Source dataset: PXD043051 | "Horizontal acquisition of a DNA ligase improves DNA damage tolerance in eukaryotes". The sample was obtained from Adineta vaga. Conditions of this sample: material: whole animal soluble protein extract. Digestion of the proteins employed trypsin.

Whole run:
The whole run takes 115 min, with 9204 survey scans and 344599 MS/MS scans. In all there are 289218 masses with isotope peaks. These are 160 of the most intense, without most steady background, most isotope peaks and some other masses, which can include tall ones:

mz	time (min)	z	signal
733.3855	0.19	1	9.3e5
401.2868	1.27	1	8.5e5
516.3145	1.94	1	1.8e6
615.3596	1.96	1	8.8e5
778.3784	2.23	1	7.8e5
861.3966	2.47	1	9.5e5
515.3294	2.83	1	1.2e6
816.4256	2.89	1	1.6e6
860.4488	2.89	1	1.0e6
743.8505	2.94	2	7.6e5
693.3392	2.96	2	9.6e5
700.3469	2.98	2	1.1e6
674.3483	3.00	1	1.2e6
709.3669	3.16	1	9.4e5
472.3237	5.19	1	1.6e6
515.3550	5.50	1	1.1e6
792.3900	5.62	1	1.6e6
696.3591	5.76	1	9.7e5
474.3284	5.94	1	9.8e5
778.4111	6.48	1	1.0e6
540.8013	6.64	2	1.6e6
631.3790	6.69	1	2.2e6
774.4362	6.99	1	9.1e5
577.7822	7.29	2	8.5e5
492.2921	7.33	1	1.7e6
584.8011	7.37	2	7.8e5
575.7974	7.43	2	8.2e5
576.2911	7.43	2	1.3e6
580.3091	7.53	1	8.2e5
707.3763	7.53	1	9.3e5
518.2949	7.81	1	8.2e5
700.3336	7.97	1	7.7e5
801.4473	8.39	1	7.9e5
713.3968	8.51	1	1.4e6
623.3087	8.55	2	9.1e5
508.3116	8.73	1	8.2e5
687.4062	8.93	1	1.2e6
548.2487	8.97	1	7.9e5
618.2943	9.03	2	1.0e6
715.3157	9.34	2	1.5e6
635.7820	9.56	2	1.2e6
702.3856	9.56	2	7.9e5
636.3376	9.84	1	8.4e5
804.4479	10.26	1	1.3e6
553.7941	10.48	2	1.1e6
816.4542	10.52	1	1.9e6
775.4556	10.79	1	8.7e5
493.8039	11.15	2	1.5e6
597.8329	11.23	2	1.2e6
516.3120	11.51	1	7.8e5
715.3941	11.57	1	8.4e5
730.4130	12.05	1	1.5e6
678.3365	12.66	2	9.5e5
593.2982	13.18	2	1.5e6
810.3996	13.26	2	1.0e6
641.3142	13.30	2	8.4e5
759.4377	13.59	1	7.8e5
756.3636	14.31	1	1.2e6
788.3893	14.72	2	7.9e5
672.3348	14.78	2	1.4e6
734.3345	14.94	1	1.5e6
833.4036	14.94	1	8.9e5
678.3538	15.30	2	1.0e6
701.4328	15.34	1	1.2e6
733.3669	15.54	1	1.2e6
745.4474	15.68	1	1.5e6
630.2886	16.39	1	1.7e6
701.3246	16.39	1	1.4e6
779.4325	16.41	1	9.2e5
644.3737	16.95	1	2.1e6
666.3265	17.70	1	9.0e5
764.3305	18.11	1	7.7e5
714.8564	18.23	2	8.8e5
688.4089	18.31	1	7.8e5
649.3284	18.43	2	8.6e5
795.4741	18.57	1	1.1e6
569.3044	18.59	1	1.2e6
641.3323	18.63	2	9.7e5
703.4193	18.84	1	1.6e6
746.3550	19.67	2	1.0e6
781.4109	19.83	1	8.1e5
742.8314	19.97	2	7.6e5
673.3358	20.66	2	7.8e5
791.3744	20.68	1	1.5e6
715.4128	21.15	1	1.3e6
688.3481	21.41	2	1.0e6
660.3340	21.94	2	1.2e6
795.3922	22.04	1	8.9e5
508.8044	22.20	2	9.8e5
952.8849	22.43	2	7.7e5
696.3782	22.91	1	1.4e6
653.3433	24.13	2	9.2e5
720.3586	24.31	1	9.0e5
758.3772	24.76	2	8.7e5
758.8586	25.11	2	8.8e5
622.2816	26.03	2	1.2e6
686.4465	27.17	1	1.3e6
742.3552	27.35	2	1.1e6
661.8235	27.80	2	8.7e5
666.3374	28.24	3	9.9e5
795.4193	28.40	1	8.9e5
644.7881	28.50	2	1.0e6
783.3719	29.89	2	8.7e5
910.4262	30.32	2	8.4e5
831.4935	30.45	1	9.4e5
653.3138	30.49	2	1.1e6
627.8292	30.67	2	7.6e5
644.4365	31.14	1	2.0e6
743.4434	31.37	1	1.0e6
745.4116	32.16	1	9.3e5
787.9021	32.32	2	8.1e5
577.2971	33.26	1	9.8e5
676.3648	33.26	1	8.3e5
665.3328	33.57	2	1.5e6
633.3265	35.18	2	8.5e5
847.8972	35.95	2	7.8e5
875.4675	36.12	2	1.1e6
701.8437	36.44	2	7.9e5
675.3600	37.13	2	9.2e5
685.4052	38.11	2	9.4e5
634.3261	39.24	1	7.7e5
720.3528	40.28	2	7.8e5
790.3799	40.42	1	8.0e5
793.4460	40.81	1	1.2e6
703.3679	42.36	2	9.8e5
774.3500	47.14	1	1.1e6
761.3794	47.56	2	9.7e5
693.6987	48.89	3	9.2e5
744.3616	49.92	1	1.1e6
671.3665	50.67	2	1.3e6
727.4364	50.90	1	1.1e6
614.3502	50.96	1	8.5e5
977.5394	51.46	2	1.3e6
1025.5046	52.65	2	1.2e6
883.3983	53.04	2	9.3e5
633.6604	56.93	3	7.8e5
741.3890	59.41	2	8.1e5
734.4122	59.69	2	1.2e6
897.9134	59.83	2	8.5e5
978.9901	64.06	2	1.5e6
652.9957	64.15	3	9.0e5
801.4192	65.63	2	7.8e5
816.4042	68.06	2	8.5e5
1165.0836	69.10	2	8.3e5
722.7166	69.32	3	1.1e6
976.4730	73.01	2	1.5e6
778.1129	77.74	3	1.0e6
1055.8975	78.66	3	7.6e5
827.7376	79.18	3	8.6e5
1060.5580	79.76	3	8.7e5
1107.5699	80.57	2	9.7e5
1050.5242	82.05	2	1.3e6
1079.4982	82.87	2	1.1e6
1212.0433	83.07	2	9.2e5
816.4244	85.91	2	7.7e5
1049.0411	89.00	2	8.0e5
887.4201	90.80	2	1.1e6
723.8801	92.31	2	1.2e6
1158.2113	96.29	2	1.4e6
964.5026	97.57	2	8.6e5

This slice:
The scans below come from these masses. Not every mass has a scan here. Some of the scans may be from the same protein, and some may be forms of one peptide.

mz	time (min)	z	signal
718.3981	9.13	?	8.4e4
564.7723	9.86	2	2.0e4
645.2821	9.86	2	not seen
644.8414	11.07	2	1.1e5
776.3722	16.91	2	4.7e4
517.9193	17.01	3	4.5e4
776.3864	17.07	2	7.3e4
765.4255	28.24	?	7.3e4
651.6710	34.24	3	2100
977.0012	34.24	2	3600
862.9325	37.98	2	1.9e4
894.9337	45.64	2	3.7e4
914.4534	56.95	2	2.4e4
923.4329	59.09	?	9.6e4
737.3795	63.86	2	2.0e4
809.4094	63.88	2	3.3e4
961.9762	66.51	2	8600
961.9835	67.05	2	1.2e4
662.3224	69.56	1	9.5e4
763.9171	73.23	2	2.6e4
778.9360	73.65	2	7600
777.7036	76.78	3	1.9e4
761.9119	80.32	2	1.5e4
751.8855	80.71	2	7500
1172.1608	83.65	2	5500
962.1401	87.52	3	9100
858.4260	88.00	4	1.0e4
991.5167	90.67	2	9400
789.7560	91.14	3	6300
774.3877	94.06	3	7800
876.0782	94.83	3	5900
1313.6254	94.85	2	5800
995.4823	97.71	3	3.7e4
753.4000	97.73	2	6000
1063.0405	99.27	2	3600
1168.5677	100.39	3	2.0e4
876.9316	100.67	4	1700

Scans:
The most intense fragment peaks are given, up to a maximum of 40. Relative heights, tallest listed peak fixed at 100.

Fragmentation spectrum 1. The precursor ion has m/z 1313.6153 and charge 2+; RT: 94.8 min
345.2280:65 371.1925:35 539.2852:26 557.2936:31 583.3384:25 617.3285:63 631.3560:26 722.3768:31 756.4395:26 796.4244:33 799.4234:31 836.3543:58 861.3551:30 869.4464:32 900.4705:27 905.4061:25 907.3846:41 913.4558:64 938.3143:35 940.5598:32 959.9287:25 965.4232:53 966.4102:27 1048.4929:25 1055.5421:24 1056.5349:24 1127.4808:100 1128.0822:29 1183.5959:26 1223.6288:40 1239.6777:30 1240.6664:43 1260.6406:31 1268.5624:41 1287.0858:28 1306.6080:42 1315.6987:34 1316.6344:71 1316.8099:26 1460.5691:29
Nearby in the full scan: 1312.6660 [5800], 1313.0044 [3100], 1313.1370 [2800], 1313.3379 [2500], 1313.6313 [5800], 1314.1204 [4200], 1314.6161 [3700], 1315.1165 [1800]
Proposed peptides:
- SVAGELINEAALAMEYGASC(+57.02)EDVAR, 90%
Source protein: Dihydrolipoyl dehydrogenase (OXD698_LOCUS9951, A0A818SA88, Adineta steineri)
Matched peaks:
345.2280: y3
836.3543: y7
907.3846: y8
1127.4808: y10
557.2936: b6
913.4558: b9
1055.5421: b11
1239.6777: b13
539.2852: b6-H2O
371.1925: int. AGEL

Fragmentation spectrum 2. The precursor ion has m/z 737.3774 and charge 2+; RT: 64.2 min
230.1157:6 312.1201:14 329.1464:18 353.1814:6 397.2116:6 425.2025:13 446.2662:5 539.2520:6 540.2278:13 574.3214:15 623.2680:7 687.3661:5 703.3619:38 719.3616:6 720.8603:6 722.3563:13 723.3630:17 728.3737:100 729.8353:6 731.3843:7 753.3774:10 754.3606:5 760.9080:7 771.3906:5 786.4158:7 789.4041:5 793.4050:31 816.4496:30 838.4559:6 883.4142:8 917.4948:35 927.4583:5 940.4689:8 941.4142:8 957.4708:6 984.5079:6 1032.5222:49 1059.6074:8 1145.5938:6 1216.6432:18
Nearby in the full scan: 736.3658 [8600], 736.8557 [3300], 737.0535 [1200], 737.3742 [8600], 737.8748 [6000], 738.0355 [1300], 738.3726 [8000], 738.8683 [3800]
Proposed peptides:
- QEALDTIEQLADK, 99%
Source protein: Serine/threonine-protein kinase TOR (EDS130_LOCUS7500, A0A813WG73, Adineta ricciae)
Matched peaks:
446.2662: y4
574.3214: y5
703.3619: y6
816.4496: y7
917.4948: y8
1032.5222: y9
1216.6432: y11
329.1464: b3
771.3906: b7
312.1201: b3-NH3
425.2025: b4-NH3
539.2520: b5-H2O
540.2278: b5-NH3
753.3774: b7-H2O
754.3606: b7-NH3
883.4142: b8-NH3
230.1157: a2
728.3737: precursor-H2O^2

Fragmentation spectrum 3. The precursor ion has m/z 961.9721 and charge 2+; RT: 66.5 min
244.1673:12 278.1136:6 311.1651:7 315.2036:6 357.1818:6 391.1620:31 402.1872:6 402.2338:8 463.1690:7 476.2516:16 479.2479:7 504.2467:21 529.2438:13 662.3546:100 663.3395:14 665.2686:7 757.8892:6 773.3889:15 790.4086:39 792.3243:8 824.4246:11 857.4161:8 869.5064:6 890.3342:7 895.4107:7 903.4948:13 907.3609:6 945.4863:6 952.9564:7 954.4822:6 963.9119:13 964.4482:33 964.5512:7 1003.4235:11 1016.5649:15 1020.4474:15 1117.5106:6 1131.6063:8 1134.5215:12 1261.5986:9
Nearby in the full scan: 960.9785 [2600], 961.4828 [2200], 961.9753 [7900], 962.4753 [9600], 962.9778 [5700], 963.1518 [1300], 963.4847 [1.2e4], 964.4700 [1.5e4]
Proposed peptides:
- FENIC(+57.02)QDLIQPYSAPK, 99%
Source protein: Serine/threonine-protein kinase TOR (EDS130_LOCUS7500, A0A813WG73, Adineta ricciae)
Matched peaks:
244.1673: y2
315.2036: y3
402.2338: y4
662.3546: y6
790.4086: y7
903.4948: y8
1016.5649: y9
1131.6063: y10
391.1620: b3
504.2467: b4
792.3243: b6
907.3609: b7
1020.4474: b8
1261.5986: b10
773.3889: y7-NH3
757.8892: y13-H2O^2
890.3342: b7-NH3
1003.4235: b8-NH3
476.2516: a4
952.9564: precursor-H2O^2

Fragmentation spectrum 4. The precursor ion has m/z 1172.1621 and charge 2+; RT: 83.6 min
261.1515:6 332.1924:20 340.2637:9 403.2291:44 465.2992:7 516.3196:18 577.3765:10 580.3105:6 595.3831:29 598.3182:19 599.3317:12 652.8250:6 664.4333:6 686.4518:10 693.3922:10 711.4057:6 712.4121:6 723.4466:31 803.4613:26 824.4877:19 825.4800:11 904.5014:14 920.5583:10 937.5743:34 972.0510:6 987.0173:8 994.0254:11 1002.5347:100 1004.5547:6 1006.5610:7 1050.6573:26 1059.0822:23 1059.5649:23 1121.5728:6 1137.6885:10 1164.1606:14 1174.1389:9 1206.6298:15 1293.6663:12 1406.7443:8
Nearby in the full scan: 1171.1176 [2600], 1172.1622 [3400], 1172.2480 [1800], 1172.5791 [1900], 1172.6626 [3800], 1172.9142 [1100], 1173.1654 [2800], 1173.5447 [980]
Proposed peptides:
- LLLPPSQASLSTNTTTSLIAANK via the M+2 peak, 60%
- anything else, 40%
Source protein: a variant or close relative of Serine/threonine-protein kinase TOR (EDS130_LOCUS7500, A0A813WG73, Adineta ricciae), if the peptide is right
Matched peaks:
261.1515: y2
332.1924: y3
403.2291: y4
516.3196: y5
340.2637: b3
1002.5347: y10-NH3
803.4613: b8-NH3
1406.7443: b14-NH3

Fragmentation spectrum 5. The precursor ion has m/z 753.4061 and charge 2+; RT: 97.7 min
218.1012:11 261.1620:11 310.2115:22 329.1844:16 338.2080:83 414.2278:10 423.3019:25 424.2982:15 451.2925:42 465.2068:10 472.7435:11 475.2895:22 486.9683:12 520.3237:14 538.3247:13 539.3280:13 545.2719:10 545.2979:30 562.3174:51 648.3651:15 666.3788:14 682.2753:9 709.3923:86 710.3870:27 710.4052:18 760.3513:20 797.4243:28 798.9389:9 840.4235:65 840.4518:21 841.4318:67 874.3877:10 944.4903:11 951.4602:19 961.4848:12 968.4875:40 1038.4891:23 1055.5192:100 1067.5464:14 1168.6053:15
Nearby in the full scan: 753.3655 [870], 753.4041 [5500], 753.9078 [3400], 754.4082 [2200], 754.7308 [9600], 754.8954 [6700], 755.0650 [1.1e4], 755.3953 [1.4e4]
Proposed peptides:
- (-17.03)-QLILSQMFSTLNK, 99%
Source protein: Serine/threonine-protein kinase TOR (EDS130_LOCUS7500, A0A813WG73, Adineta ricciae)
Matched peaks:
475.2895: y4
562.3174: y5
709.3923: y6
840.4235: y7
968.4875: y8
1055.5192: y9
1168.6053: y10
338.2080: b3
451.2925: b4
538.3247: b5
666.3788: b6
797.4243: b7
944.4903: b8
545.2979: y5-NH3
951.4602: y8-NH3
1038.4891: y9-NH3
648.3651: b6-H2O
310.2115: a3
329.1844: int. LSQ
841.4318: y7+i

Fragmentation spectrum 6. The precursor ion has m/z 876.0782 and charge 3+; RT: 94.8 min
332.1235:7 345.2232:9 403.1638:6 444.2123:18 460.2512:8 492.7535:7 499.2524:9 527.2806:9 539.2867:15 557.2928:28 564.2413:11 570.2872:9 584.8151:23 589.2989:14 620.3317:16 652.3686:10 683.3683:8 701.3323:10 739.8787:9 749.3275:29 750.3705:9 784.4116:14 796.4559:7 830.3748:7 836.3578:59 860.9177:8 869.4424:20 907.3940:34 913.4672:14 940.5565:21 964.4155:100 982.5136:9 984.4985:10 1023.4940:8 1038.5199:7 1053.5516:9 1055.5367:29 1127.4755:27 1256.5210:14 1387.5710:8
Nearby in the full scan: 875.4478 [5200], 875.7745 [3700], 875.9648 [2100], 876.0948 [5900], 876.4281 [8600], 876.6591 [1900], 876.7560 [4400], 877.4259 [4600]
Same neutral mass as scan 1, at another charge and at about the same time. Recurring here: that scan's b6, b9, b11, y3, y7, y8 and y10.
Proposed peptides:
- SVAGELINEAALAMEYGASC(+57.02)EDVAR, 99%
Source protein: Dihydrolipoyl dehydrogenase (OXD698_LOCUS9951, A0A818SA88, Adineta steineri)
Matched peaks:
345.2232: y3
460.2512: y4
589.2989: y5
749.3275: y6
836.3578: y7
907.3940: y8
964.4155: y9
1127.4755: y10
564.2413: y10^2
1256.5210: y11
1387.5710: y12
444.2123: b5
557.2928: b6
784.4116: b8
913.4672: b9
984.4985: b10
1055.5367: b11
539.2867: b6-H2O
652.3686: b7-H2O
1038.5199: b11-NH3

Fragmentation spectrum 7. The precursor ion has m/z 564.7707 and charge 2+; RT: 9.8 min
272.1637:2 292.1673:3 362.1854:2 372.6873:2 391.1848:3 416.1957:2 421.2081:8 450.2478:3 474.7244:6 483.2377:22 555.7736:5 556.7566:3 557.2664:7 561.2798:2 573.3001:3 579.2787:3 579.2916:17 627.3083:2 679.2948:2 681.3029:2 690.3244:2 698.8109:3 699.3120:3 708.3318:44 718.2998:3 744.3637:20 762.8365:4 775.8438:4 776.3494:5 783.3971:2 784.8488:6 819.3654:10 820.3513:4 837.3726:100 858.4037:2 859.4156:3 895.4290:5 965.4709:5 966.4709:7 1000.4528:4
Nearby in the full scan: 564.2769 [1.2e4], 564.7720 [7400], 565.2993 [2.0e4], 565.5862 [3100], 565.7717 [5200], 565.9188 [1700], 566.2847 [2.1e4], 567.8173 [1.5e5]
Proposed peptides:
- YKEEEFQR, 99%
Source protein: Serine/threonine-protein kinase TOR (EDS130_LOCUS7500, A0A813WG73, Adineta ricciae)
Matched peaks:
450.2478: y3
579.2916: y4
708.3318: y5
837.3726: y6
965.4709: y7
483.2377: y7^2
292.1673: b2
421.2081: b3
679.2948: b5
561.2798: y4-H2O
690.3244: y5-H2O
819.3654: y6-H2O
820.3513: y6-NH3
474.7244: y7-NH3^2
555.7736: precursor-H2O^2

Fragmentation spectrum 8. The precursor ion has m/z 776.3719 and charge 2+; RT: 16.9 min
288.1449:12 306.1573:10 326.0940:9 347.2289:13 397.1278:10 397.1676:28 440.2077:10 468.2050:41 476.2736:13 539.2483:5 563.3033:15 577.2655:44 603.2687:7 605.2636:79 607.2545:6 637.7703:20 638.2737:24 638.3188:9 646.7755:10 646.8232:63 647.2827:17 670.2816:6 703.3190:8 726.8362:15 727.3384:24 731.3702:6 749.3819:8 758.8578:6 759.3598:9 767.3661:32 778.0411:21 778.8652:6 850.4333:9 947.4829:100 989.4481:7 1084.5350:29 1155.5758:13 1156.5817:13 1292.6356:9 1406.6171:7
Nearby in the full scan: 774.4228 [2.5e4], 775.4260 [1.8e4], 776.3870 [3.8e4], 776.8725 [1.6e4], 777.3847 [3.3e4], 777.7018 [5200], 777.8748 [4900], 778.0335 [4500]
Proposed peptides:
- VC(+57.02)HAHPTWSESLK, 99%
Source protein: Dihydrolipoyl dehydrogenase (OXD698_LOCUS9951, A0A818SA88, Adineta steineri)
Matched peaks:
347.2289: y3
476.2736: y4
563.3033: y5
749.3819: y6
850.4333: y7
947.4829: y8
1084.5350: y9
1155.5758: y10
1292.6356: y11
646.8232: y11^2
726.8362: y12^2
397.1676: b3
468.2050: b4
605.2636: b5
989.4481: b8
603.2687: b10^2
646.7755: b11^2
703.3190: b12^2
731.3702: y6-H2O
638.3188: y11-NH3^2
637.7703: b11-H2O^2
440.2077: a4
577.2655: a5
767.3661: precursor-H2O^2
306.1573: int. AHP
638.2737: b11-H2O^2+i
727.3384: y12^2+i
1156.5817: y10+i

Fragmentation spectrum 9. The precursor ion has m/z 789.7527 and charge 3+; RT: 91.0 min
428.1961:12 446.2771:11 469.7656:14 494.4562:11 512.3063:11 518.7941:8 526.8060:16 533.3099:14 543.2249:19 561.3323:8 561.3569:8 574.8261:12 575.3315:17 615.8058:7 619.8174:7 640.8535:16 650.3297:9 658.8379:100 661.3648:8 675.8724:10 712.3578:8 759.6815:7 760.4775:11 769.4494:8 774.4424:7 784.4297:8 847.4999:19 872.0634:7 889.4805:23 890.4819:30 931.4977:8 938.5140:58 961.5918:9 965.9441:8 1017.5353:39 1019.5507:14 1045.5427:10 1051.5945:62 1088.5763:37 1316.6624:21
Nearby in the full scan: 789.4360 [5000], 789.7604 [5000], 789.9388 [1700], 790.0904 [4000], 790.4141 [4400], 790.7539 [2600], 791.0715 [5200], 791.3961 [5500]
Proposed peptides:
- LLLTHSLC(+57.02)LPMAQDLQSWIK, 99%
Source protein: Serine/threonine-protein kinase TOR (EDS130_LOCUS7500, A0A813WG73, Adineta ricciae)
Matched peaks:
446.2771: y3
533.3099: y4
661.3648: y5
774.4424: y6
889.4805: y7
1017.5353: y8
1088.5763: y9
1316.6624: y11
658.8379: y11^2
938.5140: b8
469.7656: b8^2
1051.5945: b9
574.8261: b10^2
675.8724: b12^2
650.3297: y11-NH3^2
760.4775: b7-H2O
1045.5427: b18-H2O^2
428.1961: int. PMAQ
543.2249: int. PMAQD

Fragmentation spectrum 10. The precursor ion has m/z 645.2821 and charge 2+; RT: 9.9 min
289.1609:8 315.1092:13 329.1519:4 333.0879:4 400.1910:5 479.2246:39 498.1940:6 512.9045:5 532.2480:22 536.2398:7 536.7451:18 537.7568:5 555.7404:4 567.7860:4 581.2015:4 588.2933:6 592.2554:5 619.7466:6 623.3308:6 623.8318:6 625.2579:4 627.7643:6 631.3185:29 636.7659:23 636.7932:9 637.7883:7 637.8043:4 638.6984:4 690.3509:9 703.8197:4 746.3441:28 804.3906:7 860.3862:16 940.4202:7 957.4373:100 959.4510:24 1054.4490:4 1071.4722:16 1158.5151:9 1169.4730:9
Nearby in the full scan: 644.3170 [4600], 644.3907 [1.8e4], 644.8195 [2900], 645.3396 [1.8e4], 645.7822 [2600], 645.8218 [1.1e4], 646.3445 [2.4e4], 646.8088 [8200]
Proposed peptides:
- M(+15.99)ANPNDVNENR, 99%
Source protein: a variant or close relative of Serine/threonine-protein kinase TOR (EDS130_LOCUS7500, A0A813WG73, Adineta ricciae)
Matched peaks:
289.1609: y2
532.2480: y4
631.3185: y5
746.3441: y6
860.3862: y7
957.4373: y8
479.2246: y8^2
1071.4722: y9
536.2398: y9^2
400.1910: y3-H2O
940.4202: y8-NH3
1054.4490: y9-NH3
315.1092: b3-H2O
636.7659: precursor-NH3^2

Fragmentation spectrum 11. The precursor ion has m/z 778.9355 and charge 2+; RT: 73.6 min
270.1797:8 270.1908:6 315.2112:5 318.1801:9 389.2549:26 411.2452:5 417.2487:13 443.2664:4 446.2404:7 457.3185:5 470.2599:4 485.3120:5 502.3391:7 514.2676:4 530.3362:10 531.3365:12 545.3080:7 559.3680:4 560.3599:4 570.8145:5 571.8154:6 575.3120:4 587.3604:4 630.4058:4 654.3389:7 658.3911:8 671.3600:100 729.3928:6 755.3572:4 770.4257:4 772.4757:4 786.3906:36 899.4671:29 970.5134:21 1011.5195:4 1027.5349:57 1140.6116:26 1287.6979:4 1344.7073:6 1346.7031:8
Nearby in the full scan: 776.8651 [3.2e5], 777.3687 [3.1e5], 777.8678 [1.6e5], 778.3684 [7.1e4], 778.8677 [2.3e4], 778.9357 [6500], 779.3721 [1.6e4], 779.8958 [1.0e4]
Proposed peptides:
- VLGFLGAIDPYHVR, 99%
Source protein: Serine/threonine-protein kinase TOR (EDS130_LOCUS7500, A0A813WG73, Adineta ricciae)
Matched peaks:
411.2452: y3
671.3600: y5
786.3906: y6
899.4671: y7
970.5134: y8
1027.5349: y9
514.2676: y9^2
1140.6116: y10
570.8145: y10^2
1287.6979: y11
1344.7073: y12
729.3928: y13^2
270.1797: b3
417.2487: b4
530.3362: b5
587.3604: b6
658.3911: b7
654.3389: y5-NH3
389.2549: a4
502.3391: a5
770.4257: precursor-NH3^2
318.1801: int. LGF

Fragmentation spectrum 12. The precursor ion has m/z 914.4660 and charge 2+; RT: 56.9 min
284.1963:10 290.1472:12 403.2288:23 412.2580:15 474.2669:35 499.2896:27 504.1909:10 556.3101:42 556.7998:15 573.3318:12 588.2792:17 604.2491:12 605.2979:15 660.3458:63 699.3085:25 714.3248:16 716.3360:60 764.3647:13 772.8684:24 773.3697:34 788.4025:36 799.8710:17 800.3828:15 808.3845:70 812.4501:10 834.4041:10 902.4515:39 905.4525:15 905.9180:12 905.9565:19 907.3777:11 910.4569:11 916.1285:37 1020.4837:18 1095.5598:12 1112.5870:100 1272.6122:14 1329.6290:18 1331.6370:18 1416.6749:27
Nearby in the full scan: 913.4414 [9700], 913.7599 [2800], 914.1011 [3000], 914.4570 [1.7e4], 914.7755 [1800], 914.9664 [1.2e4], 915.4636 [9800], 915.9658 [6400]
Proposed peptides:
- VIAQSGC(+57.02)PLNQWAIDR, 99%
Source protein: Carboxylesterase type B domain-containing protein (XAT740_LOCUS27608, A0A815C118, Adineta ricciae)
Matched peaks:
290.1472: y2
403.2288: y3
474.2669: y4
660.3458: y5
788.4025: y6
902.4515: y7
1112.5870: y9
556.7998: y9^2
1272.6122: y10
1329.6290: y11
1416.6749: y12
772.8684: y13^2
808.3845: y14^2
284.1963: b3
412.2580: b4
499.2896: b5
556.3101: b6
716.3360: b7
1095.5598: y9-NH3
764.3647: y13-NH3^2
799.8710: y14-NH3^2
699.3085: b7-NH3
905.4525: precursor-H2O^2
905.9565: precursor-NH3^2
773.3697: y13^2+i

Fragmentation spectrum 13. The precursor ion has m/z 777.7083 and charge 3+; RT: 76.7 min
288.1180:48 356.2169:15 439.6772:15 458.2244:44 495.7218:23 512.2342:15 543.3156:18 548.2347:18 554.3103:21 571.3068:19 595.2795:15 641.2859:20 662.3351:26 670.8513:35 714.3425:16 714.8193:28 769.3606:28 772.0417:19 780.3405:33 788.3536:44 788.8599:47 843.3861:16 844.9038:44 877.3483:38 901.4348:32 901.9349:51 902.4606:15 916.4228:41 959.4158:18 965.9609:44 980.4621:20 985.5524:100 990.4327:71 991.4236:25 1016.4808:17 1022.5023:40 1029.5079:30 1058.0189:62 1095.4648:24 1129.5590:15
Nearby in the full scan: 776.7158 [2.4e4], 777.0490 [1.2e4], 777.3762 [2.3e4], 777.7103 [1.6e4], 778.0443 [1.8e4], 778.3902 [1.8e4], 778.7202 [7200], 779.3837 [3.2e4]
Proposed peptides:
- SEALELLFFSVHDEC(+57.02)HEIR, 99%
Source protein: Serine/threonine-protein kinase TOR (EDS130_LOCUS7500, A0A813WG73, Adineta ricciae)
Matched peaks:
554.3103: y4
714.3425: y5
843.3861: y6
1095.4648: y8
548.2347: y8^2
641.2859: y10^2
714.8193: y11^2
788.3536: y12^2
844.9038: y13^2
901.4348: y14^2
965.9609: y15^2
1022.5023: y16^2
1058.0189: y17^2
288.1180: b3
512.2342: b5-H2O
772.0417: precursor-NH3^3
356.2169: int. LEL
788.8599: y12^2+i
901.9349: y14^2+i

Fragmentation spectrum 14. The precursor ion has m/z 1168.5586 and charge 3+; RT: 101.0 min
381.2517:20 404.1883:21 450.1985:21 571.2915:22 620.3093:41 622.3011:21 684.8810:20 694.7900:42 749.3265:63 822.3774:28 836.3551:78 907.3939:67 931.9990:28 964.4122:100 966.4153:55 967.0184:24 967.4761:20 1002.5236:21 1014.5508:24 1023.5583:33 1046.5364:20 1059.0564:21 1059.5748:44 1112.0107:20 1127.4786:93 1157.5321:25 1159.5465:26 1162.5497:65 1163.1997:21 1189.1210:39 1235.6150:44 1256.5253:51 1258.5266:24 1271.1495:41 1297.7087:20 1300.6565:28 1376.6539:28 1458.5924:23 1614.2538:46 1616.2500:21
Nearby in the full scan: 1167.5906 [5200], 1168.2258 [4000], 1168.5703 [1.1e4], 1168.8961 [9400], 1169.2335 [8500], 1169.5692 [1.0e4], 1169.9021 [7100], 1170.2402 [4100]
Against scan 1, this peptide measures about 877.44 Da heavier. Shared peaks include scan 1's y7, y8 and y10.
Proposed peptides:
- ILGVHMINSVAGELINEAALAMEYGASC(+57.02)EDVAR, 90%
Source protein: Dihydrolipoyl dehydrogenase (OXD698_LOCUS9951, A0A818SA88, Adineta steineri)
Matched peaks:
749.3265: y6
836.3551: y7
907.3939: y8
964.4122: y9
1127.4786: y10
1256.5253: y11
1458.5924: y13
967.0184: b19^2
1023.5583: b20^2
1059.0564: b21^2
1189.1210: b23^2
571.2915: y5-H2O
1014.5508: b20-H2O^2
1162.5497: precursor-H2O^3

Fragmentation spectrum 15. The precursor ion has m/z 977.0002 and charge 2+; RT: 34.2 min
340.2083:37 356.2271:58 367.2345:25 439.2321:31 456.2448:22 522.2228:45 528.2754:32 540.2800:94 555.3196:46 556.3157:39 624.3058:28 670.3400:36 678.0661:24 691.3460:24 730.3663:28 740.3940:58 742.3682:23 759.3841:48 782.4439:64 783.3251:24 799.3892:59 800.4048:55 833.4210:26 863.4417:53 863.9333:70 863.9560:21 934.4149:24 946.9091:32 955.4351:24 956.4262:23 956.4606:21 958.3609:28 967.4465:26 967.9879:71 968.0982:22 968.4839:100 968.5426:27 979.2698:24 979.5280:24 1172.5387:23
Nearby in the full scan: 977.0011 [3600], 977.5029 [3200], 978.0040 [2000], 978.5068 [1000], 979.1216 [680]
Proposed peptides:
- NIKPTEVTNTDTVTTYR, 90%
Source protein: Carboxylesterase type B domain-containing protein (XAT740_LOCUS27608, A0A815C118, Adineta ricciae)
Matched peaks:
439.2321: y3
540.2800: y4
740.3940: y6
956.4606: y8
799.3892: y14^2
863.4417: y15^2
356.2271: b3
782.4439: b7
691.3460: y12-H2O^2
979.5280: b9-H2O
967.9879: precursor-H2O^2
968.4839: precursor-NH3^2
456.2448: int. KPTE

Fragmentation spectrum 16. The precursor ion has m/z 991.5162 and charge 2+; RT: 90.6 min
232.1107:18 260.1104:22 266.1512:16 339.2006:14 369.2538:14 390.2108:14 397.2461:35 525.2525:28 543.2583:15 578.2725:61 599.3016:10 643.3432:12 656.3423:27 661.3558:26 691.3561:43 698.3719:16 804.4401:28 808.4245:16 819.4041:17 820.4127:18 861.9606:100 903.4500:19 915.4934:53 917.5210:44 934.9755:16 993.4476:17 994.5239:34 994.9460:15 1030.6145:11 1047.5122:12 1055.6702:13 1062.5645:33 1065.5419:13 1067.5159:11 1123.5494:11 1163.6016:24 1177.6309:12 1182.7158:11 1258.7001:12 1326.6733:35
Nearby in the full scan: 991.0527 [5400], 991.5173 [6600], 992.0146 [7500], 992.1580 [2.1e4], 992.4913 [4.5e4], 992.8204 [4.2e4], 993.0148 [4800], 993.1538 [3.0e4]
Proposed peptides:
- C(+57.02)VPSVIYTFPEVSWIGK, 90%
Source protein: Dihydrolipoyl dehydrogenase (OXD698_LOCUS9951, A0A818SA88, Adineta steineri)
Matched peaks:
915.4934: y8
1062.5645: y9
1163.6016: y10
1326.6733: y11
861.9606: y15^2
260.1104: b2
543.2583: b5
656.3423: b6
819.4041: b7
1067.5159: b9
804.4401: y14-H2O^2
525.2525: b5-H2O
232.1107: a2
397.2461: int. PSVI
661.3558: int. PSVIYT

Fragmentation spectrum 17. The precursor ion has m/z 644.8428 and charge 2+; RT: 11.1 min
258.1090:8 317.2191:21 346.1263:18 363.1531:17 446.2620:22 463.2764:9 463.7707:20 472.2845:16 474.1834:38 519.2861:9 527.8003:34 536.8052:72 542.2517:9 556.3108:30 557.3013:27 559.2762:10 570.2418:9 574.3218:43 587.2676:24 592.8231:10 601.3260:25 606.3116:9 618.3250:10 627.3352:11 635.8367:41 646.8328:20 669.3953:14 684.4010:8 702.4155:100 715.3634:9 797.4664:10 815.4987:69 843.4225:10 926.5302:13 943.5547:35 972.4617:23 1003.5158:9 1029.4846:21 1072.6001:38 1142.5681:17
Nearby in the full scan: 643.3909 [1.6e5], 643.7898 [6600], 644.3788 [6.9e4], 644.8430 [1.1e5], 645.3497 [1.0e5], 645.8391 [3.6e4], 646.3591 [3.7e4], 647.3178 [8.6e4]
Proposed peptides:
- SEEQLKQEGIK, 99%
Source protein: Dihydrolipoyl dehydrogenase (OXD698_LOCUS9951, A0A818SA88, Adineta steineri)
Matched peaks:
317.2191: y3
446.2620: y4
574.3218: y5
702.4155: y6
815.4987: y7
943.5547: y8
472.2845: y8^2
1072.6001: y9
536.8052: y9^2
601.3260: y10^2
346.1263: b3
474.1834: b4
587.2676: b5
715.3634: b6
843.4225: b7
972.4617: b8
1029.4846: b9
1142.5681: b10
556.3108: y5-H2O
684.4010: y6-H2O
926.5302: y8-NH3
463.2764: y8-H2O^2
463.7707: y8-NH3^2
527.8003: y9-H2O^2
570.2418: b5-NH3
559.2762: a5
635.8367: precursor-H2O^2
258.1090: int. EQ

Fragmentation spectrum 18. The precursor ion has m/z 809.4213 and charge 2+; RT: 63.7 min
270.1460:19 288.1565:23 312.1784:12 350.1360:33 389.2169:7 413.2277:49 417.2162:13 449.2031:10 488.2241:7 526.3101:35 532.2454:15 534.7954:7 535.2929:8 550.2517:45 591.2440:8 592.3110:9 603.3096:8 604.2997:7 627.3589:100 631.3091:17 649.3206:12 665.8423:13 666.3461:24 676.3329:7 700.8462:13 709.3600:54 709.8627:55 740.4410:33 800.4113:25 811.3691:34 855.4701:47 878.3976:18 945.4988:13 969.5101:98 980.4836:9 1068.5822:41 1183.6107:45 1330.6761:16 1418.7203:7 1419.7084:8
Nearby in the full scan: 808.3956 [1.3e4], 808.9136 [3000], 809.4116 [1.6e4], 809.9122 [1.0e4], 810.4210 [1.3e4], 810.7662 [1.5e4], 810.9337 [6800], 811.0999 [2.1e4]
Proposed peptides:
- SLSFDVNDITLTHR, 99%
Source protein: Serine/threonine-protein kinase TOR (EDS130_LOCUS7500, A0A813WG73, Adineta ricciae)
Matched peaks:
312.1784: y2
413.2277: y3
526.3101: y4
627.3589: y5
740.4410: y6
855.4701: y7
969.5101: y8
1068.5822: y9
534.7954: y9^2
1183.6107: y10
592.3110: y10^2
1330.6761: y11
665.8423: y11^2
709.3600: y12^2
288.1565: b3
550.2517: b5
649.3206: b6
878.3976: b8
700.8462: y12-NH3^2
270.1460: b3-H2O
417.2162: b4-H2O
532.2454: b5-H2O
631.3091: b6-H2O
800.4113: precursor-H2O^2
350.1360: int. SFD
449.2031: int. SFDV
535.2929: y9^2+i
709.8627: y12^2+i

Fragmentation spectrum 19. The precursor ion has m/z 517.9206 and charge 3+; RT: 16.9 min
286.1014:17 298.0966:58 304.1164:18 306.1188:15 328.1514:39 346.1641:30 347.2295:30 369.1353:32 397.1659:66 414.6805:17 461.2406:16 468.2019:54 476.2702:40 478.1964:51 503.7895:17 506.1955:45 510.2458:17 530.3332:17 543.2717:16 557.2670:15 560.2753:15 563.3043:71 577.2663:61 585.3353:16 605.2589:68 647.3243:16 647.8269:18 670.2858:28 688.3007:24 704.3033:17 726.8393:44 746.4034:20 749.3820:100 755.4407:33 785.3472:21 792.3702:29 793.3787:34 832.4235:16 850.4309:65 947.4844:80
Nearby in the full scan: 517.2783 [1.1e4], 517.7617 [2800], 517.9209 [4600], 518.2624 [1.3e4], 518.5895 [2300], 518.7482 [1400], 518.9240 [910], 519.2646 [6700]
Same neutral mass as scan 8, at another charge and at about the same time. Recurring here: scan 8's b5, y3, y4, y5, y6, y7, y8 and y12^2.
Proposed peptides:
- VC(+57.02)HAHPTWSESLK, 99%
Source protein: Dihydrolipoyl dehydrogenase (OXD698_LOCUS9951, A0A818SA88, Adineta steineri)
Matched peaks:
347.2295: y3
476.2702: y4
563.3043: y5
749.3820: y6
850.4309: y7
947.4844: y8
726.8393: y12^2
397.1659: b3
468.2019: b4
605.2589: b5
832.4235: y7-H2O
785.3472: b7-H2O
577.2663: a5
286.1014: int. SES-H2O
298.0966: int. C(+57.02)H
304.1164: int. SES
346.1641: int. HAH
369.1353: int. C(+57.02)HA
506.1955: int. C(+57.02)HAH

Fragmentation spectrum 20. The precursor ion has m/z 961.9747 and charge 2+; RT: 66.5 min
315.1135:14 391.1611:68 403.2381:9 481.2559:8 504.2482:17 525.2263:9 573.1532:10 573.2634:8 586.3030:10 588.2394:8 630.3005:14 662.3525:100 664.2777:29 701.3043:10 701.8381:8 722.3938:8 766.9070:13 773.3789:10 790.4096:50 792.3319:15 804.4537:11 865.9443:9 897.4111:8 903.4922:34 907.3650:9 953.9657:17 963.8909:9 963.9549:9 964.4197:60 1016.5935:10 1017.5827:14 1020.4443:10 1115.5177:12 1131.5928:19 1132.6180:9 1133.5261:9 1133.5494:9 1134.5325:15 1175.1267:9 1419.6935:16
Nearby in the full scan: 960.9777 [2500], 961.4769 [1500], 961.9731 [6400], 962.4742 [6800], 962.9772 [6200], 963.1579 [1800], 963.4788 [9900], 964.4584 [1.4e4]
The same precursor as scan 3 and at about the same time. The peaks in common include scan 3's b4, b6, b7, b8, y6, y7, y8 and y10.
Proposed peptides:
- FENIC(+57.02)QDLIQPYSAPK, 99%
Source protein: Serine/threonine-protein kinase TOR (EDS130_LOCUS7500, A0A813WG73, Adineta ricciae)
Matched peaks:
662.3525: y6
790.4096: y7
903.4922: y8
1016.5935: y9
1131.5928: y10
1419.6935: y12
766.9070: y13^2
391.1611: b3
504.2482: b4
664.2777: b5
792.3319: b6
907.3650: b7
1020.4443: b8
1133.5261: b9
773.3789: y7-NH3
701.8381: y12-NH3^2
1115.5177: b9-H2O

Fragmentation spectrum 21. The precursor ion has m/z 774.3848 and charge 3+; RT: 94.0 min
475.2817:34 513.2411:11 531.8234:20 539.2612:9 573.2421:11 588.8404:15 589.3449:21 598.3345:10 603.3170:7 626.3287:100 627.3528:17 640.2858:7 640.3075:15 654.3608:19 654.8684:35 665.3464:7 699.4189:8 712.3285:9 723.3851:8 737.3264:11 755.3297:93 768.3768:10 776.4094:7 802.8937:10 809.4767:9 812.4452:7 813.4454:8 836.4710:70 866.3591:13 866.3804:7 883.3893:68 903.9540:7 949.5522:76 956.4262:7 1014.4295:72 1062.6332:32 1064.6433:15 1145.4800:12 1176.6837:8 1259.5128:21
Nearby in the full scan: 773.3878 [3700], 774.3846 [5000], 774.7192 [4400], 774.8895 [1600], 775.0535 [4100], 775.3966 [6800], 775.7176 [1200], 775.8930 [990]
Proposed peptides:
- IHDLFPILINMMQDTSNYR, 99%
Source protein: Serine/threonine-protein kinase TOR (EDS130_LOCUS7500, A0A813WG73, Adineta ricciae)
Matched peaks:
539.2612: y4
640.3075: y5
755.3297: y6
883.3893: y7
1014.4295: y8
1145.4800: y9
573.2421: y9^2
1259.5128: y10
626.3287: b5
723.3851: b6
836.4710: b7
949.5522: b8
475.2817: b8^2
1062.6332: b9
531.8234: b9^2
1176.6837: b10
588.8404: b10^2
654.3608: b11^2
737.3264: y6-H2O
866.3591: y7-NH3
598.3345: a5
768.3768: precursor-H2O^3
589.3449: b10^2+i

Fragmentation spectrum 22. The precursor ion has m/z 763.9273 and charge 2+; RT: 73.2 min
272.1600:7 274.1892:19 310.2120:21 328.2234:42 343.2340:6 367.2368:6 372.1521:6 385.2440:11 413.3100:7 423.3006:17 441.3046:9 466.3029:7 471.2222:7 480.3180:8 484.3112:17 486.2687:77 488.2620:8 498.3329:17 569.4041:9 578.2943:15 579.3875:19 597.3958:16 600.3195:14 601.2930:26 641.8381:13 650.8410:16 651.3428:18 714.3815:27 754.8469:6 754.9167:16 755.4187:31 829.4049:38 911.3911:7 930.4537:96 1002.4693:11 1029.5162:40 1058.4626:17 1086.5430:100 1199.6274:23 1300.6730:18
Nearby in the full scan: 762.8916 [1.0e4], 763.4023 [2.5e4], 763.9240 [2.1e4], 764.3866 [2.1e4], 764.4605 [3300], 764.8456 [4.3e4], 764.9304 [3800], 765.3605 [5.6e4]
Proposed peptides:
- ILTIGVTDLDPDVR, 99%
Source protein: Serine/threonine-protein kinase TOR (EDS130_LOCUS7500, A0A813WG73, Adineta ricciae)
Matched peaks:
274.1892: y2
486.2687: y4
601.2930: y5
714.3815: y6
829.4049: y7
930.4537: y8
1029.5162: y9
1086.5430: y10
1199.6274: y11
600.3195: y11^2
1300.6730: y12
650.8410: y12^2
328.2234: b3
441.3046: b4
498.3329: b5
597.3958: b6
641.8381: y12-H2O^2
310.2120: b3-H2O
423.3006: b4-H2O
480.3180: b5-H2O
579.3875: b6-H2O
413.3100: a4
569.4041: a6
754.9167: precursor-H2O^2
755.4187: precursor-NH3^2
272.1600: int. TIG
385.2440: int. LTIG
651.3428: y12^2+i

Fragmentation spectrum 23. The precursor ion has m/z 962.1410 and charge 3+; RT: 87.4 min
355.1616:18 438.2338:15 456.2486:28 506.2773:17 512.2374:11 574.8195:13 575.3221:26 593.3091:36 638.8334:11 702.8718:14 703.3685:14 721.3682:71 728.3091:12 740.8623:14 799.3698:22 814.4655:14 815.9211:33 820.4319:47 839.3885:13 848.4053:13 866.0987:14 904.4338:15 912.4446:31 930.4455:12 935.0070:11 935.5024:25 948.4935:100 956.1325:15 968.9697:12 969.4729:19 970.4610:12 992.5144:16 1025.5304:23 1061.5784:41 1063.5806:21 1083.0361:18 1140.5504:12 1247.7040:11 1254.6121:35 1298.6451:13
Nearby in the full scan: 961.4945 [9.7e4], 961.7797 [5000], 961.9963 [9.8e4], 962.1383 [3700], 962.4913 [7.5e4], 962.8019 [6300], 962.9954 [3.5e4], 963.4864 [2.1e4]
Proposed peptides:
- TGPLSPMDIIDNPEQSQIQVQSSLMR, 99%
Source protein: Serine/threonine-protein kinase TOR (EDS130_LOCUS7500, A0A813WG73, Adineta ricciae)
Matched peaks:
506.2773: y4
593.3091: y5
721.3682: y6
820.4319: y7
948.4935: y8
1061.5784: y9
638.8334: y11^2
702.8718: y12^2
815.9211: y14^2
930.4455: y16^2
456.2486: b5
799.3698: b8
912.4446: b9
1025.5304: b10
1140.5504: b11
1254.6121: b12
703.3685: y6-H2O
438.2338: b5-H2O
956.1325: precursor-H2O^3
355.1616: int. PEQ

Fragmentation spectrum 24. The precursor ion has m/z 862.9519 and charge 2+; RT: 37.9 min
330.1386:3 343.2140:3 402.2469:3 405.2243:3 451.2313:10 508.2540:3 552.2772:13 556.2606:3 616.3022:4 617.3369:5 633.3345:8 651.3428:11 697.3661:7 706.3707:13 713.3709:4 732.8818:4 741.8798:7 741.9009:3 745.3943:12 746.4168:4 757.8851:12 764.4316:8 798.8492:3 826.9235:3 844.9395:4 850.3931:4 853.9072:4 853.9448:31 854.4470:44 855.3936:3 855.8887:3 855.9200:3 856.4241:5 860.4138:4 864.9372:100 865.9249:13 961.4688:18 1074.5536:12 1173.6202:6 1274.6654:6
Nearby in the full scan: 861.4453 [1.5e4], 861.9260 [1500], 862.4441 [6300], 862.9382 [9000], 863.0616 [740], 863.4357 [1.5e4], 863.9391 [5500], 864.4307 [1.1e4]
Proposed peptides:
- ELAHTVLTDQTNINR, 99%
Source protein: a variant or close relative of Serine/threonine-protein kinase TOR (EDS130_LOCUS7500, A0A813WG73, Adineta ricciae)
Matched peaks:
402.2469: y3
617.3369: y5
745.3943: y6
860.4138: y7
961.4688: y8
1074.5536: y9
1173.6202: y10
1274.6654: y11
706.3707: y12^2
741.8798: y13^2
451.2313: b4
552.2772: b5
651.3428: b6
764.4316: b7
697.3661: y12-H2O^2
732.8818: y13-H2O^2
633.3345: b6-H2O
746.4168: b7-H2O
853.9448: precursor-H2O^2
854.4470: precursor-NH3^2

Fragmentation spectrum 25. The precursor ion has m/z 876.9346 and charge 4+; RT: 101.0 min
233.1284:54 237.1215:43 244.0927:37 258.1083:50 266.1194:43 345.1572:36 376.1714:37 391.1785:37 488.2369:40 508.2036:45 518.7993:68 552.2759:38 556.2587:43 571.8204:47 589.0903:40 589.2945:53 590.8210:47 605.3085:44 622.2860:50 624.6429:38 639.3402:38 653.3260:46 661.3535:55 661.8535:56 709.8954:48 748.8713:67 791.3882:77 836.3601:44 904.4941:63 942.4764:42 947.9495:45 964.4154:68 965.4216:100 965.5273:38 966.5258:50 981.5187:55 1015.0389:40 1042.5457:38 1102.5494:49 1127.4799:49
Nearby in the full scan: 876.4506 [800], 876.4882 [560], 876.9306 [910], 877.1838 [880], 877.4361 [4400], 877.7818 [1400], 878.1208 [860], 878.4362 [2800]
Proposed peptides:
- ILGVHMINSVAGELINEAALAMEYGASC(+57.02)EDVAR via the M+1 peak, 55%
- anything else, 45%
Source protein: Dihydrolipoyl dehydrogenase (OXD698_LOCUS9951, A0A818SA88, Adineta steineri), if the peptide is right
Matched peaks:
589.2945: y5
836.3601: y7
964.4154: y9
1127.4799: y10
965.5273: b9
661.3535: b13^2
1015.0389: b20-NH3^2
661.8535: b13^2+i
965.4216: y9+i
966.5258: b9+i

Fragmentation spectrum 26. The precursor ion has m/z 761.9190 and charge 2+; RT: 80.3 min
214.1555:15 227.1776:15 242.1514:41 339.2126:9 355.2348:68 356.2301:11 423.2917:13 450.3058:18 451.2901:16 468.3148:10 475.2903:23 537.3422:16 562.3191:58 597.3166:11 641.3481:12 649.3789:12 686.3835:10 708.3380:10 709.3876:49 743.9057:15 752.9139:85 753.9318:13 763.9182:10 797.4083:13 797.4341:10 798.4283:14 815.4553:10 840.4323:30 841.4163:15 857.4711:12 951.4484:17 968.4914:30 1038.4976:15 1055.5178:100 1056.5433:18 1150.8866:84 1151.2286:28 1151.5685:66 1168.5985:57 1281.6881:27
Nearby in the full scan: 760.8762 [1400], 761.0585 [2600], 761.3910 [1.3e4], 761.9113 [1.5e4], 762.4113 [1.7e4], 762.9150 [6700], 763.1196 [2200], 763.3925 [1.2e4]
Compared with scan 5, this peptide measures about 17.03 Da heavier. Recurring here: that scan's y4, y5, y6, y7, y8, y9 and y10. Moved by the same mass: that scan's b3 to 355.2348, b4 to 468.3148.
Proposed peptides:
- QLILSQMFSTLNK, 99%
Source protein: Serine/threonine-protein kinase TOR (EDS130_LOCUS7500, A0A813WG73, Adineta ricciae)
Matched peaks:
475.2903: y4
562.3191: y5
709.3876: y6
840.4323: y7
968.4914: y8
1055.5178: y9
1168.5985: y10
1281.6881: y11
641.3481: y11^2
242.1514: b2
355.2348: b3
468.3148: b4
356.2301: y3-H2O
951.4484: y8-NH3
1038.4976: y9-NH3
1151.5685: y10-NH3
450.3058: b4-H2O
451.2901: b4-NH3
537.3422: b5-H2O
797.4341: b7-NH3
214.1555: a2
752.9139: precursor-H2O^2
227.1776: int. LI

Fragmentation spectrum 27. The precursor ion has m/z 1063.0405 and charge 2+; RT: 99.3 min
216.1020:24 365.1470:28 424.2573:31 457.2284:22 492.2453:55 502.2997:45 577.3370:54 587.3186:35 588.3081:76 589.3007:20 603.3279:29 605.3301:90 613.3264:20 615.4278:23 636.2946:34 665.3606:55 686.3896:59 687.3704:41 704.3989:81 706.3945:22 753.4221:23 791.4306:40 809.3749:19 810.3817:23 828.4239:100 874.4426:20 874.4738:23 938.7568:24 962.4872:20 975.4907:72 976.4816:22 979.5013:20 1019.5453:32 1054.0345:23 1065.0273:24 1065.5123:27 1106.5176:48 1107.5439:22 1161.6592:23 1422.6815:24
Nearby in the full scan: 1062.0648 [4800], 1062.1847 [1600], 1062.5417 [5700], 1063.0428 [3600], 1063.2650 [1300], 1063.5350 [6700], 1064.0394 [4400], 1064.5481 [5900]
Proposed peptides:
- LYTNLVSDLMFYYDLVR, 99%
Source protein: Carboxylesterase type B domain-containing protein (XAT740_LOCUS27608, A0A815C118, Adineta ricciae)
Matched peaks:
502.2997: y4
665.3606: y5
828.4239: y6
975.4907: y7
874.4426: y14^2
492.2453: b4
605.3301: b5
704.3989: b6
791.4306: b7
1019.5453: b9
587.3186: b5-H2O
588.3081: b5-NH3
686.3896: b6-H2O
687.3704: b6-NH3
577.3370: a5
1054.0345: precursor-H2O^2

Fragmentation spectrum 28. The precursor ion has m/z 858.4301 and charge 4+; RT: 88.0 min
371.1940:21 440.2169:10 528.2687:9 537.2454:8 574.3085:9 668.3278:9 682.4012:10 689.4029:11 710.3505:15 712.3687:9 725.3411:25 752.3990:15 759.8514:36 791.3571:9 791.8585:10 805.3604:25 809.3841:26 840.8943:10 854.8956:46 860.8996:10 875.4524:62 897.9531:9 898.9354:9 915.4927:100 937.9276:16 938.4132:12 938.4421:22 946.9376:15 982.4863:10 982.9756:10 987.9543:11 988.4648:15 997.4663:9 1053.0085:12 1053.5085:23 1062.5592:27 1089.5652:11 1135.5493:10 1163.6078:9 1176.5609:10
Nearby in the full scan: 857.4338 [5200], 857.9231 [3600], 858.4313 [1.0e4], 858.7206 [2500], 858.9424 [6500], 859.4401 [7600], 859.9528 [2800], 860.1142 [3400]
Against scan 16, this peptide measures about 1448.67 Da heavier. Shared peaks include that scan's y8, y9 and y10.
Proposed peptides:
- SIVSGHEPHIDYNC(+57.02)VPSVIYTFPEVSWIGK, 90%
Source protein: Dihydrolipoyl dehydrogenase (OXD698_LOCUS9951, A0A818SA88, Adineta steineri)
Matched peaks:
689.4029: y6
915.4927: y8
1062.5592: y9
1163.6078: y10
710.3505: b7
668.3278: b12^2
725.3411: b13^2
805.3604: b14^2
537.2454: b14^3
854.8956: b15^2
946.9376: b17^2
1053.0085: b19^2
982.4863: y17-H2O^2
982.9756: y17-NH3^2
937.9276: b17-H2O^2
938.4132: b17-NH3^2
987.9543: b18-NH3^2
1176.5609: b21-NH3^2
712.3687: int. PEVSWI
988.4648: b18-NH3^2+i
1053.5085: b19^2+i

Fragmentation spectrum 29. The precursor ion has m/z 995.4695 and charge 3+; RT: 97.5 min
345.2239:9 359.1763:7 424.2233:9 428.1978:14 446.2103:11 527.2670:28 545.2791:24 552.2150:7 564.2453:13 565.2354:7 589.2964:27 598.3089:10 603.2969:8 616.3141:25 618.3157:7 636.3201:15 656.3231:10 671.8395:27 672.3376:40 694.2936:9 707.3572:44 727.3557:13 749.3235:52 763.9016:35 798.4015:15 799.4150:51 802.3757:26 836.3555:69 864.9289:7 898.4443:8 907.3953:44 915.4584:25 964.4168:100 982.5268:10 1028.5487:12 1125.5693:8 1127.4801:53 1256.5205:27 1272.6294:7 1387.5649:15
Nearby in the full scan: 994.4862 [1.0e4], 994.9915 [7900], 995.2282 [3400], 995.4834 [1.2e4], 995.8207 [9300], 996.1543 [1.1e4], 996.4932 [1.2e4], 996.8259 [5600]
Relative to scan 1, the neutral mass is about 358.17 Da heavier. The peaks in common include that scan's y3, y7, y8 and y10. Moved by the same mass: that scan's b6 to 915.4584 (b9 here).
Proposed peptides:
- MINSVAGELINEAALAMEYGASC(+57.02)EDVAR, 99%
Source protein: Dihydrolipoyl dehydrogenase (OXD698_LOCUS9951, A0A818SA88, Adineta steineri)
Matched peaks:
345.2239: y3
589.2964: y5
749.3235: y6
836.3555: y7
907.3953: y8
964.4168: y9
1127.4801: y10
564.2453: y10^2
1256.5205: y11
1387.5649: y12
694.2936: y12^2
359.1763: b3
446.2103: b4
545.2791: b5
616.3141: b6
802.3757: b8
915.4584: b9
1028.5487: b10
428.1978: b4-H2O
527.2670: b5-H2O
598.3089: b6-H2O
898.4443: b9-NH3
1125.5693: b11-NH3

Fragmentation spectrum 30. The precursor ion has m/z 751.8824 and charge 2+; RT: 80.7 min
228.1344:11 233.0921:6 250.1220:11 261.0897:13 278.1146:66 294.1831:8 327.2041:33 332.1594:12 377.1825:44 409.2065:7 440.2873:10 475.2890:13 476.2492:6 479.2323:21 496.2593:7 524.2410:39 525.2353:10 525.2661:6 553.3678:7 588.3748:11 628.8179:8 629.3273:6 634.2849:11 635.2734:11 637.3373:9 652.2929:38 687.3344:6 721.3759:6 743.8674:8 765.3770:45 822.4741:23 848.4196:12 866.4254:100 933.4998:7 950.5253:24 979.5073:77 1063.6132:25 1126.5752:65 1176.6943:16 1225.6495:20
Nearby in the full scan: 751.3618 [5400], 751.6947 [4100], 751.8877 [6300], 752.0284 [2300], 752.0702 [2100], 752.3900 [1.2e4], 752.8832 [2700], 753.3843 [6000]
Proposed peptides:
- YNVFLTLQDDFK, 99%
Source protein: Serine/threonine-protein kinase TOR (EDS130_LOCUS7500, A0A813WG73, Adineta ricciae)
Matched peaks:
294.1831: y2
409.2065: y3
652.2929: y5
765.3770: y6
866.4254: y7
1126.5752: y9
1225.6495: y10
278.1146: b2
377.1825: b3
524.2410: b4
637.3373: b5
979.5073: b8
634.2849: y5-H2O
635.2734: y5-NH3
848.4196: y7-H2O
261.0897: b2-NH3
250.1220: a2
475.2890: int. FLTL

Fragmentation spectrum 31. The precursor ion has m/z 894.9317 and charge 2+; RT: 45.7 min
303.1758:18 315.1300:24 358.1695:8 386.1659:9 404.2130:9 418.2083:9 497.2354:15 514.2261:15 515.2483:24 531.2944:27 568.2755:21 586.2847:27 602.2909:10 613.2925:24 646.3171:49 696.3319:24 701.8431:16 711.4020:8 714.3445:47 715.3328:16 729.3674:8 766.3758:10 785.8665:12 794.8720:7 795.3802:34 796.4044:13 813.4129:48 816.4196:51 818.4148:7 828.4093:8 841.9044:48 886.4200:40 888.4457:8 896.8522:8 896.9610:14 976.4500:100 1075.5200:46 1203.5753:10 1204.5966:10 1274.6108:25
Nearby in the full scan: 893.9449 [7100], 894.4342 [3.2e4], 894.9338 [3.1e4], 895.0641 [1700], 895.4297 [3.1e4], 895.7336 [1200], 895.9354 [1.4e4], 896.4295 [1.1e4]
Proposed peptides:
- TVGEQAQVC(+57.02)GIDLDQR, 99%
Source protein: Serine/threonine-protein kinase TOR (EDS130_LOCUS7500, A0A813WG73, Adineta ricciae)
Matched peaks:
303.1758: y2
418.2083: y3
531.2944: y4
646.3171: y5
816.4196: y7
976.4500: y8
1075.5200: y9
1203.5753: y10
602.2909: y10^2
1274.6108: y11
701.8431: y12^2
766.3758: y13^2
794.8720: y14^2
515.2483: b5
586.2847: b6
714.3445: b7
813.4129: b8
785.8665: y14-H2O^2
497.2354: b5-H2O
568.2755: b6-H2O
696.3319: b7-H2O
886.4200: precursor-NH3^2
315.1300: int. GEQ
386.1659: int. GEQA

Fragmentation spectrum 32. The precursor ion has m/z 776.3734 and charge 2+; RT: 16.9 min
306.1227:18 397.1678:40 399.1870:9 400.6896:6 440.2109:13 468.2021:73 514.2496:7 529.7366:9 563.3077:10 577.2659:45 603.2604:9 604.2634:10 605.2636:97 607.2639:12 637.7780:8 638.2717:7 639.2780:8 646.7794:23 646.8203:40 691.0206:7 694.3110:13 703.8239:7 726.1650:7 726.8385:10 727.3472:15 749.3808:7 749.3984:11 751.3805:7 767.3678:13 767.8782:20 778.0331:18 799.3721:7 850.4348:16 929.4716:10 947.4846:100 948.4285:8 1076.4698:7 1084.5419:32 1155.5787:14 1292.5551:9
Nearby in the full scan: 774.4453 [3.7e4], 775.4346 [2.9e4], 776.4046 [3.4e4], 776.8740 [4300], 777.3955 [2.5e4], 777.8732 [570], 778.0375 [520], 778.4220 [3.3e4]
The same precursor as scan 8 and at about the same time. Recurring here: that scan's y5, y6, y7, y8, y9, y10, y11^2 and y12^2.
Proposed peptides:
- VC(+57.02)HAHPTWSESLK, 99%
Source protein: Dihydrolipoyl dehydrogenase (OXD698_LOCUS9951, A0A818SA88, Adineta steineri)
Matched peaks:
563.3077: y5
749.3808: y6
850.4348: y7
947.4846: y8
1084.5419: y9
1155.5787: y10
646.8203: y11^2
726.8385: y12^2
397.1678: b3
468.2021: b4
605.2636: b5
1076.4698: b9
603.2604: b10^2
1292.5551: b11
646.7794: b11^2
929.4716: y8-H2O
529.7366: b9-H2O^2
637.7780: b11-H2O^2
694.3110: b12-H2O^2
440.2109: a4
577.2659: a5
767.3678: precursor-H2O^2

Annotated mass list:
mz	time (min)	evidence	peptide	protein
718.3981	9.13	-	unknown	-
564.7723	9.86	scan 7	YKEEEFQR	Serine/threonine-protein kinase TOR (A0A813WG73)
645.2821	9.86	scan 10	M(+15.99)ANPNDVNENR	a variant or close relative of Serine/threonine-protein kinase TOR (A0A813WG73)
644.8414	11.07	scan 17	SEEQLKQEGIK	Dihydrolipoyl dehydrogenase (A0A818SA88)
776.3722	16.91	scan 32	VC(+57.02)HAHPTWSESLK	Dihydrolipoyl dehydrogenase (A0A818SA88)
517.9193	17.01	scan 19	VC(+57.02)HAHPTWSESLK	Dihydrolipoyl dehydrogenase (A0A818SA88)
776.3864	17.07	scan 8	VC(+57.02)HAHPTWSESLK	Dihydrolipoyl dehydrogenase (A0A818SA88)
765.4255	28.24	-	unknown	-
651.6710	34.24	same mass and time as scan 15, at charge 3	NIKPTEVTNTDTVTTYR	Carboxylesterase type B domain-containing protein (A0A815C118)
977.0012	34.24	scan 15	NIKPTEVTNTDTVTTYR	Carboxylesterase type B domain-containing protein (A0A815C118)
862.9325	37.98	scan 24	ELAHTVLTDQTNINR	a variant or close relative of Serine/threonine-protein kinase TOR (A0A813WG73)
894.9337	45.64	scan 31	TVGEQAQVC(+57.02)GIDLDQR	Serine/threonine-protein kinase TOR (A0A813WG73)
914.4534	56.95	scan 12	VIAQSGC(+57.02)PLNQWAIDR	Carboxylesterase type B domain-containing protein (A0A815C118)
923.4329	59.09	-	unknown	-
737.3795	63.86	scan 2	QEALDTIEQLADK	Serine/threonine-protein kinase TOR (A0A813WG73)
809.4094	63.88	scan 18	SLSFDVNDITLTHR	Serine/threonine-protein kinase TOR (A0A813WG73)
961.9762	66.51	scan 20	FENIC(+57.02)QDLIQPYSAPK	Serine/threonine-protein kinase TOR (A0A813WG73)
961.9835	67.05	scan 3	FENIC(+57.02)QDLIQPYSAPK	Serine/threonine-protein kinase TOR (A0A813WG73)
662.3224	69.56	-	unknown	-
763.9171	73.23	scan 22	ILTIGVTDLDPDVR	Serine/threonine-protein kinase TOR (A0A813WG73)
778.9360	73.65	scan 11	VLGFLGAIDPYHVR	Serine/threonine-protein kinase TOR (A0A813WG73)
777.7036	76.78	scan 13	SEALELLFFSVHDEC(+57.02)HEIR	Serine/threonine-protein kinase TOR (A0A813WG73)
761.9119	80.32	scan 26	QLILSQMFSTLNK	Serine/threonine-protein kinase TOR (A0A813WG73)
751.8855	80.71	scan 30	YNVFLTLQDDFK	Serine/threonine-protein kinase TOR (A0A813WG73)
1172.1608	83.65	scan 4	LLLPPSQASLSTNTTTSLIAANK via the M+2 peak (uncertain)	a variant or close relative of Serine/threonine-protein kinase TOR (A0A813WG73), if the peptide is right
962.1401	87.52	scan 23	TGPLSPMDIIDNPEQSQIQVQSSLMR	Serine/threonine-protein kinase TOR (A0A813WG73)
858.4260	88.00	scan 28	SIVSGHEPHIDYNC(+57.02)VPSVIYTFPEVSWIGK	Dihydrolipoyl dehydrogenase (A0A818SA88)
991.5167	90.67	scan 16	C(+57.02)VPSVIYTFPEVSWIGK	Dihydrolipoyl dehydrogenase (A0A818SA88)
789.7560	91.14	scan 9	LLLTHSLC(+57.02)LPMAQDLQSWIK	Serine/threonine-protein kinase TOR (A0A813WG73)
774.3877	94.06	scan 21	IHDLFPILINMMQDTSNYR	Serine/threonine-protein kinase TOR (A0A813WG73)
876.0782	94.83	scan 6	SVAGELINEAALAMEYGASC(+57.02)EDVAR	Dihydrolipoyl dehydrogenase (A0A818SA88)
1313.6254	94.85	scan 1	SVAGELINEAALAMEYGASC(+57.02)EDVAR	Dihydrolipoyl dehydrogenase (A0A818SA88)
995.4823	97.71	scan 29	MINSVAGELINEAALAMEYGASC(+57.02)EDVAR	Dihydrolipoyl dehydrogenase (A0A818SA88)
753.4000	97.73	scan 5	(-17.03)-QLILSQMFSTLNK	Serine/threonine-protein kinase TOR (A0A813WG73)
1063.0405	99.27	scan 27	LYTNLVSDLMFYYDLVR	Carboxylesterase type B domain-containing protein (A0A815C118)
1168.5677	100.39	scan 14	ILGVHMINSVAGELINEAALAMEYGASC(+57.02)EDVAR	Dihydrolipoyl dehydrogenase (A0A818SA88)
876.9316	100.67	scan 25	ILGVHMINSVAGELINEAALAMEYGASC(+57.02)EDVAR via the M+1 peak (uncertain)	Dihydrolipoyl dehydrogenase (A0A818SA88), if the peptide is right

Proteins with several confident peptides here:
- Scans 1, 6, 8, 14, 16, 17, 19, 28, 29 and 32: 7 peptides of Dihydrolipoyl dehydrogenase (OXD698_LOCUS9951, A0A818SA88, Adineta steineri). These scans cover residues 374-414 and 449-494 of its 509 residues. Scan 25 may belong here too.
- Scans 2, 3, 5, 7, 9, 10, 11, 13, 18, 20, 21, 22, 23, 24, 26, 30 and 31: 15 peptides of Serine/threonine-protein kinase TOR (EDS130_LOCUS7500, A0A813WG73, Adineta ricciae) or of its close relatives. Scan 4 may belong here too.
- Scans 12, 15 and 27: 3 peptides of Carboxylesterase type B domain-containing protein (XAT740_LOCUS27608, A0A815C118, Adineta ricciae). These scans cover residues 232-247, 438-454 and 634-650 of its 657 residues.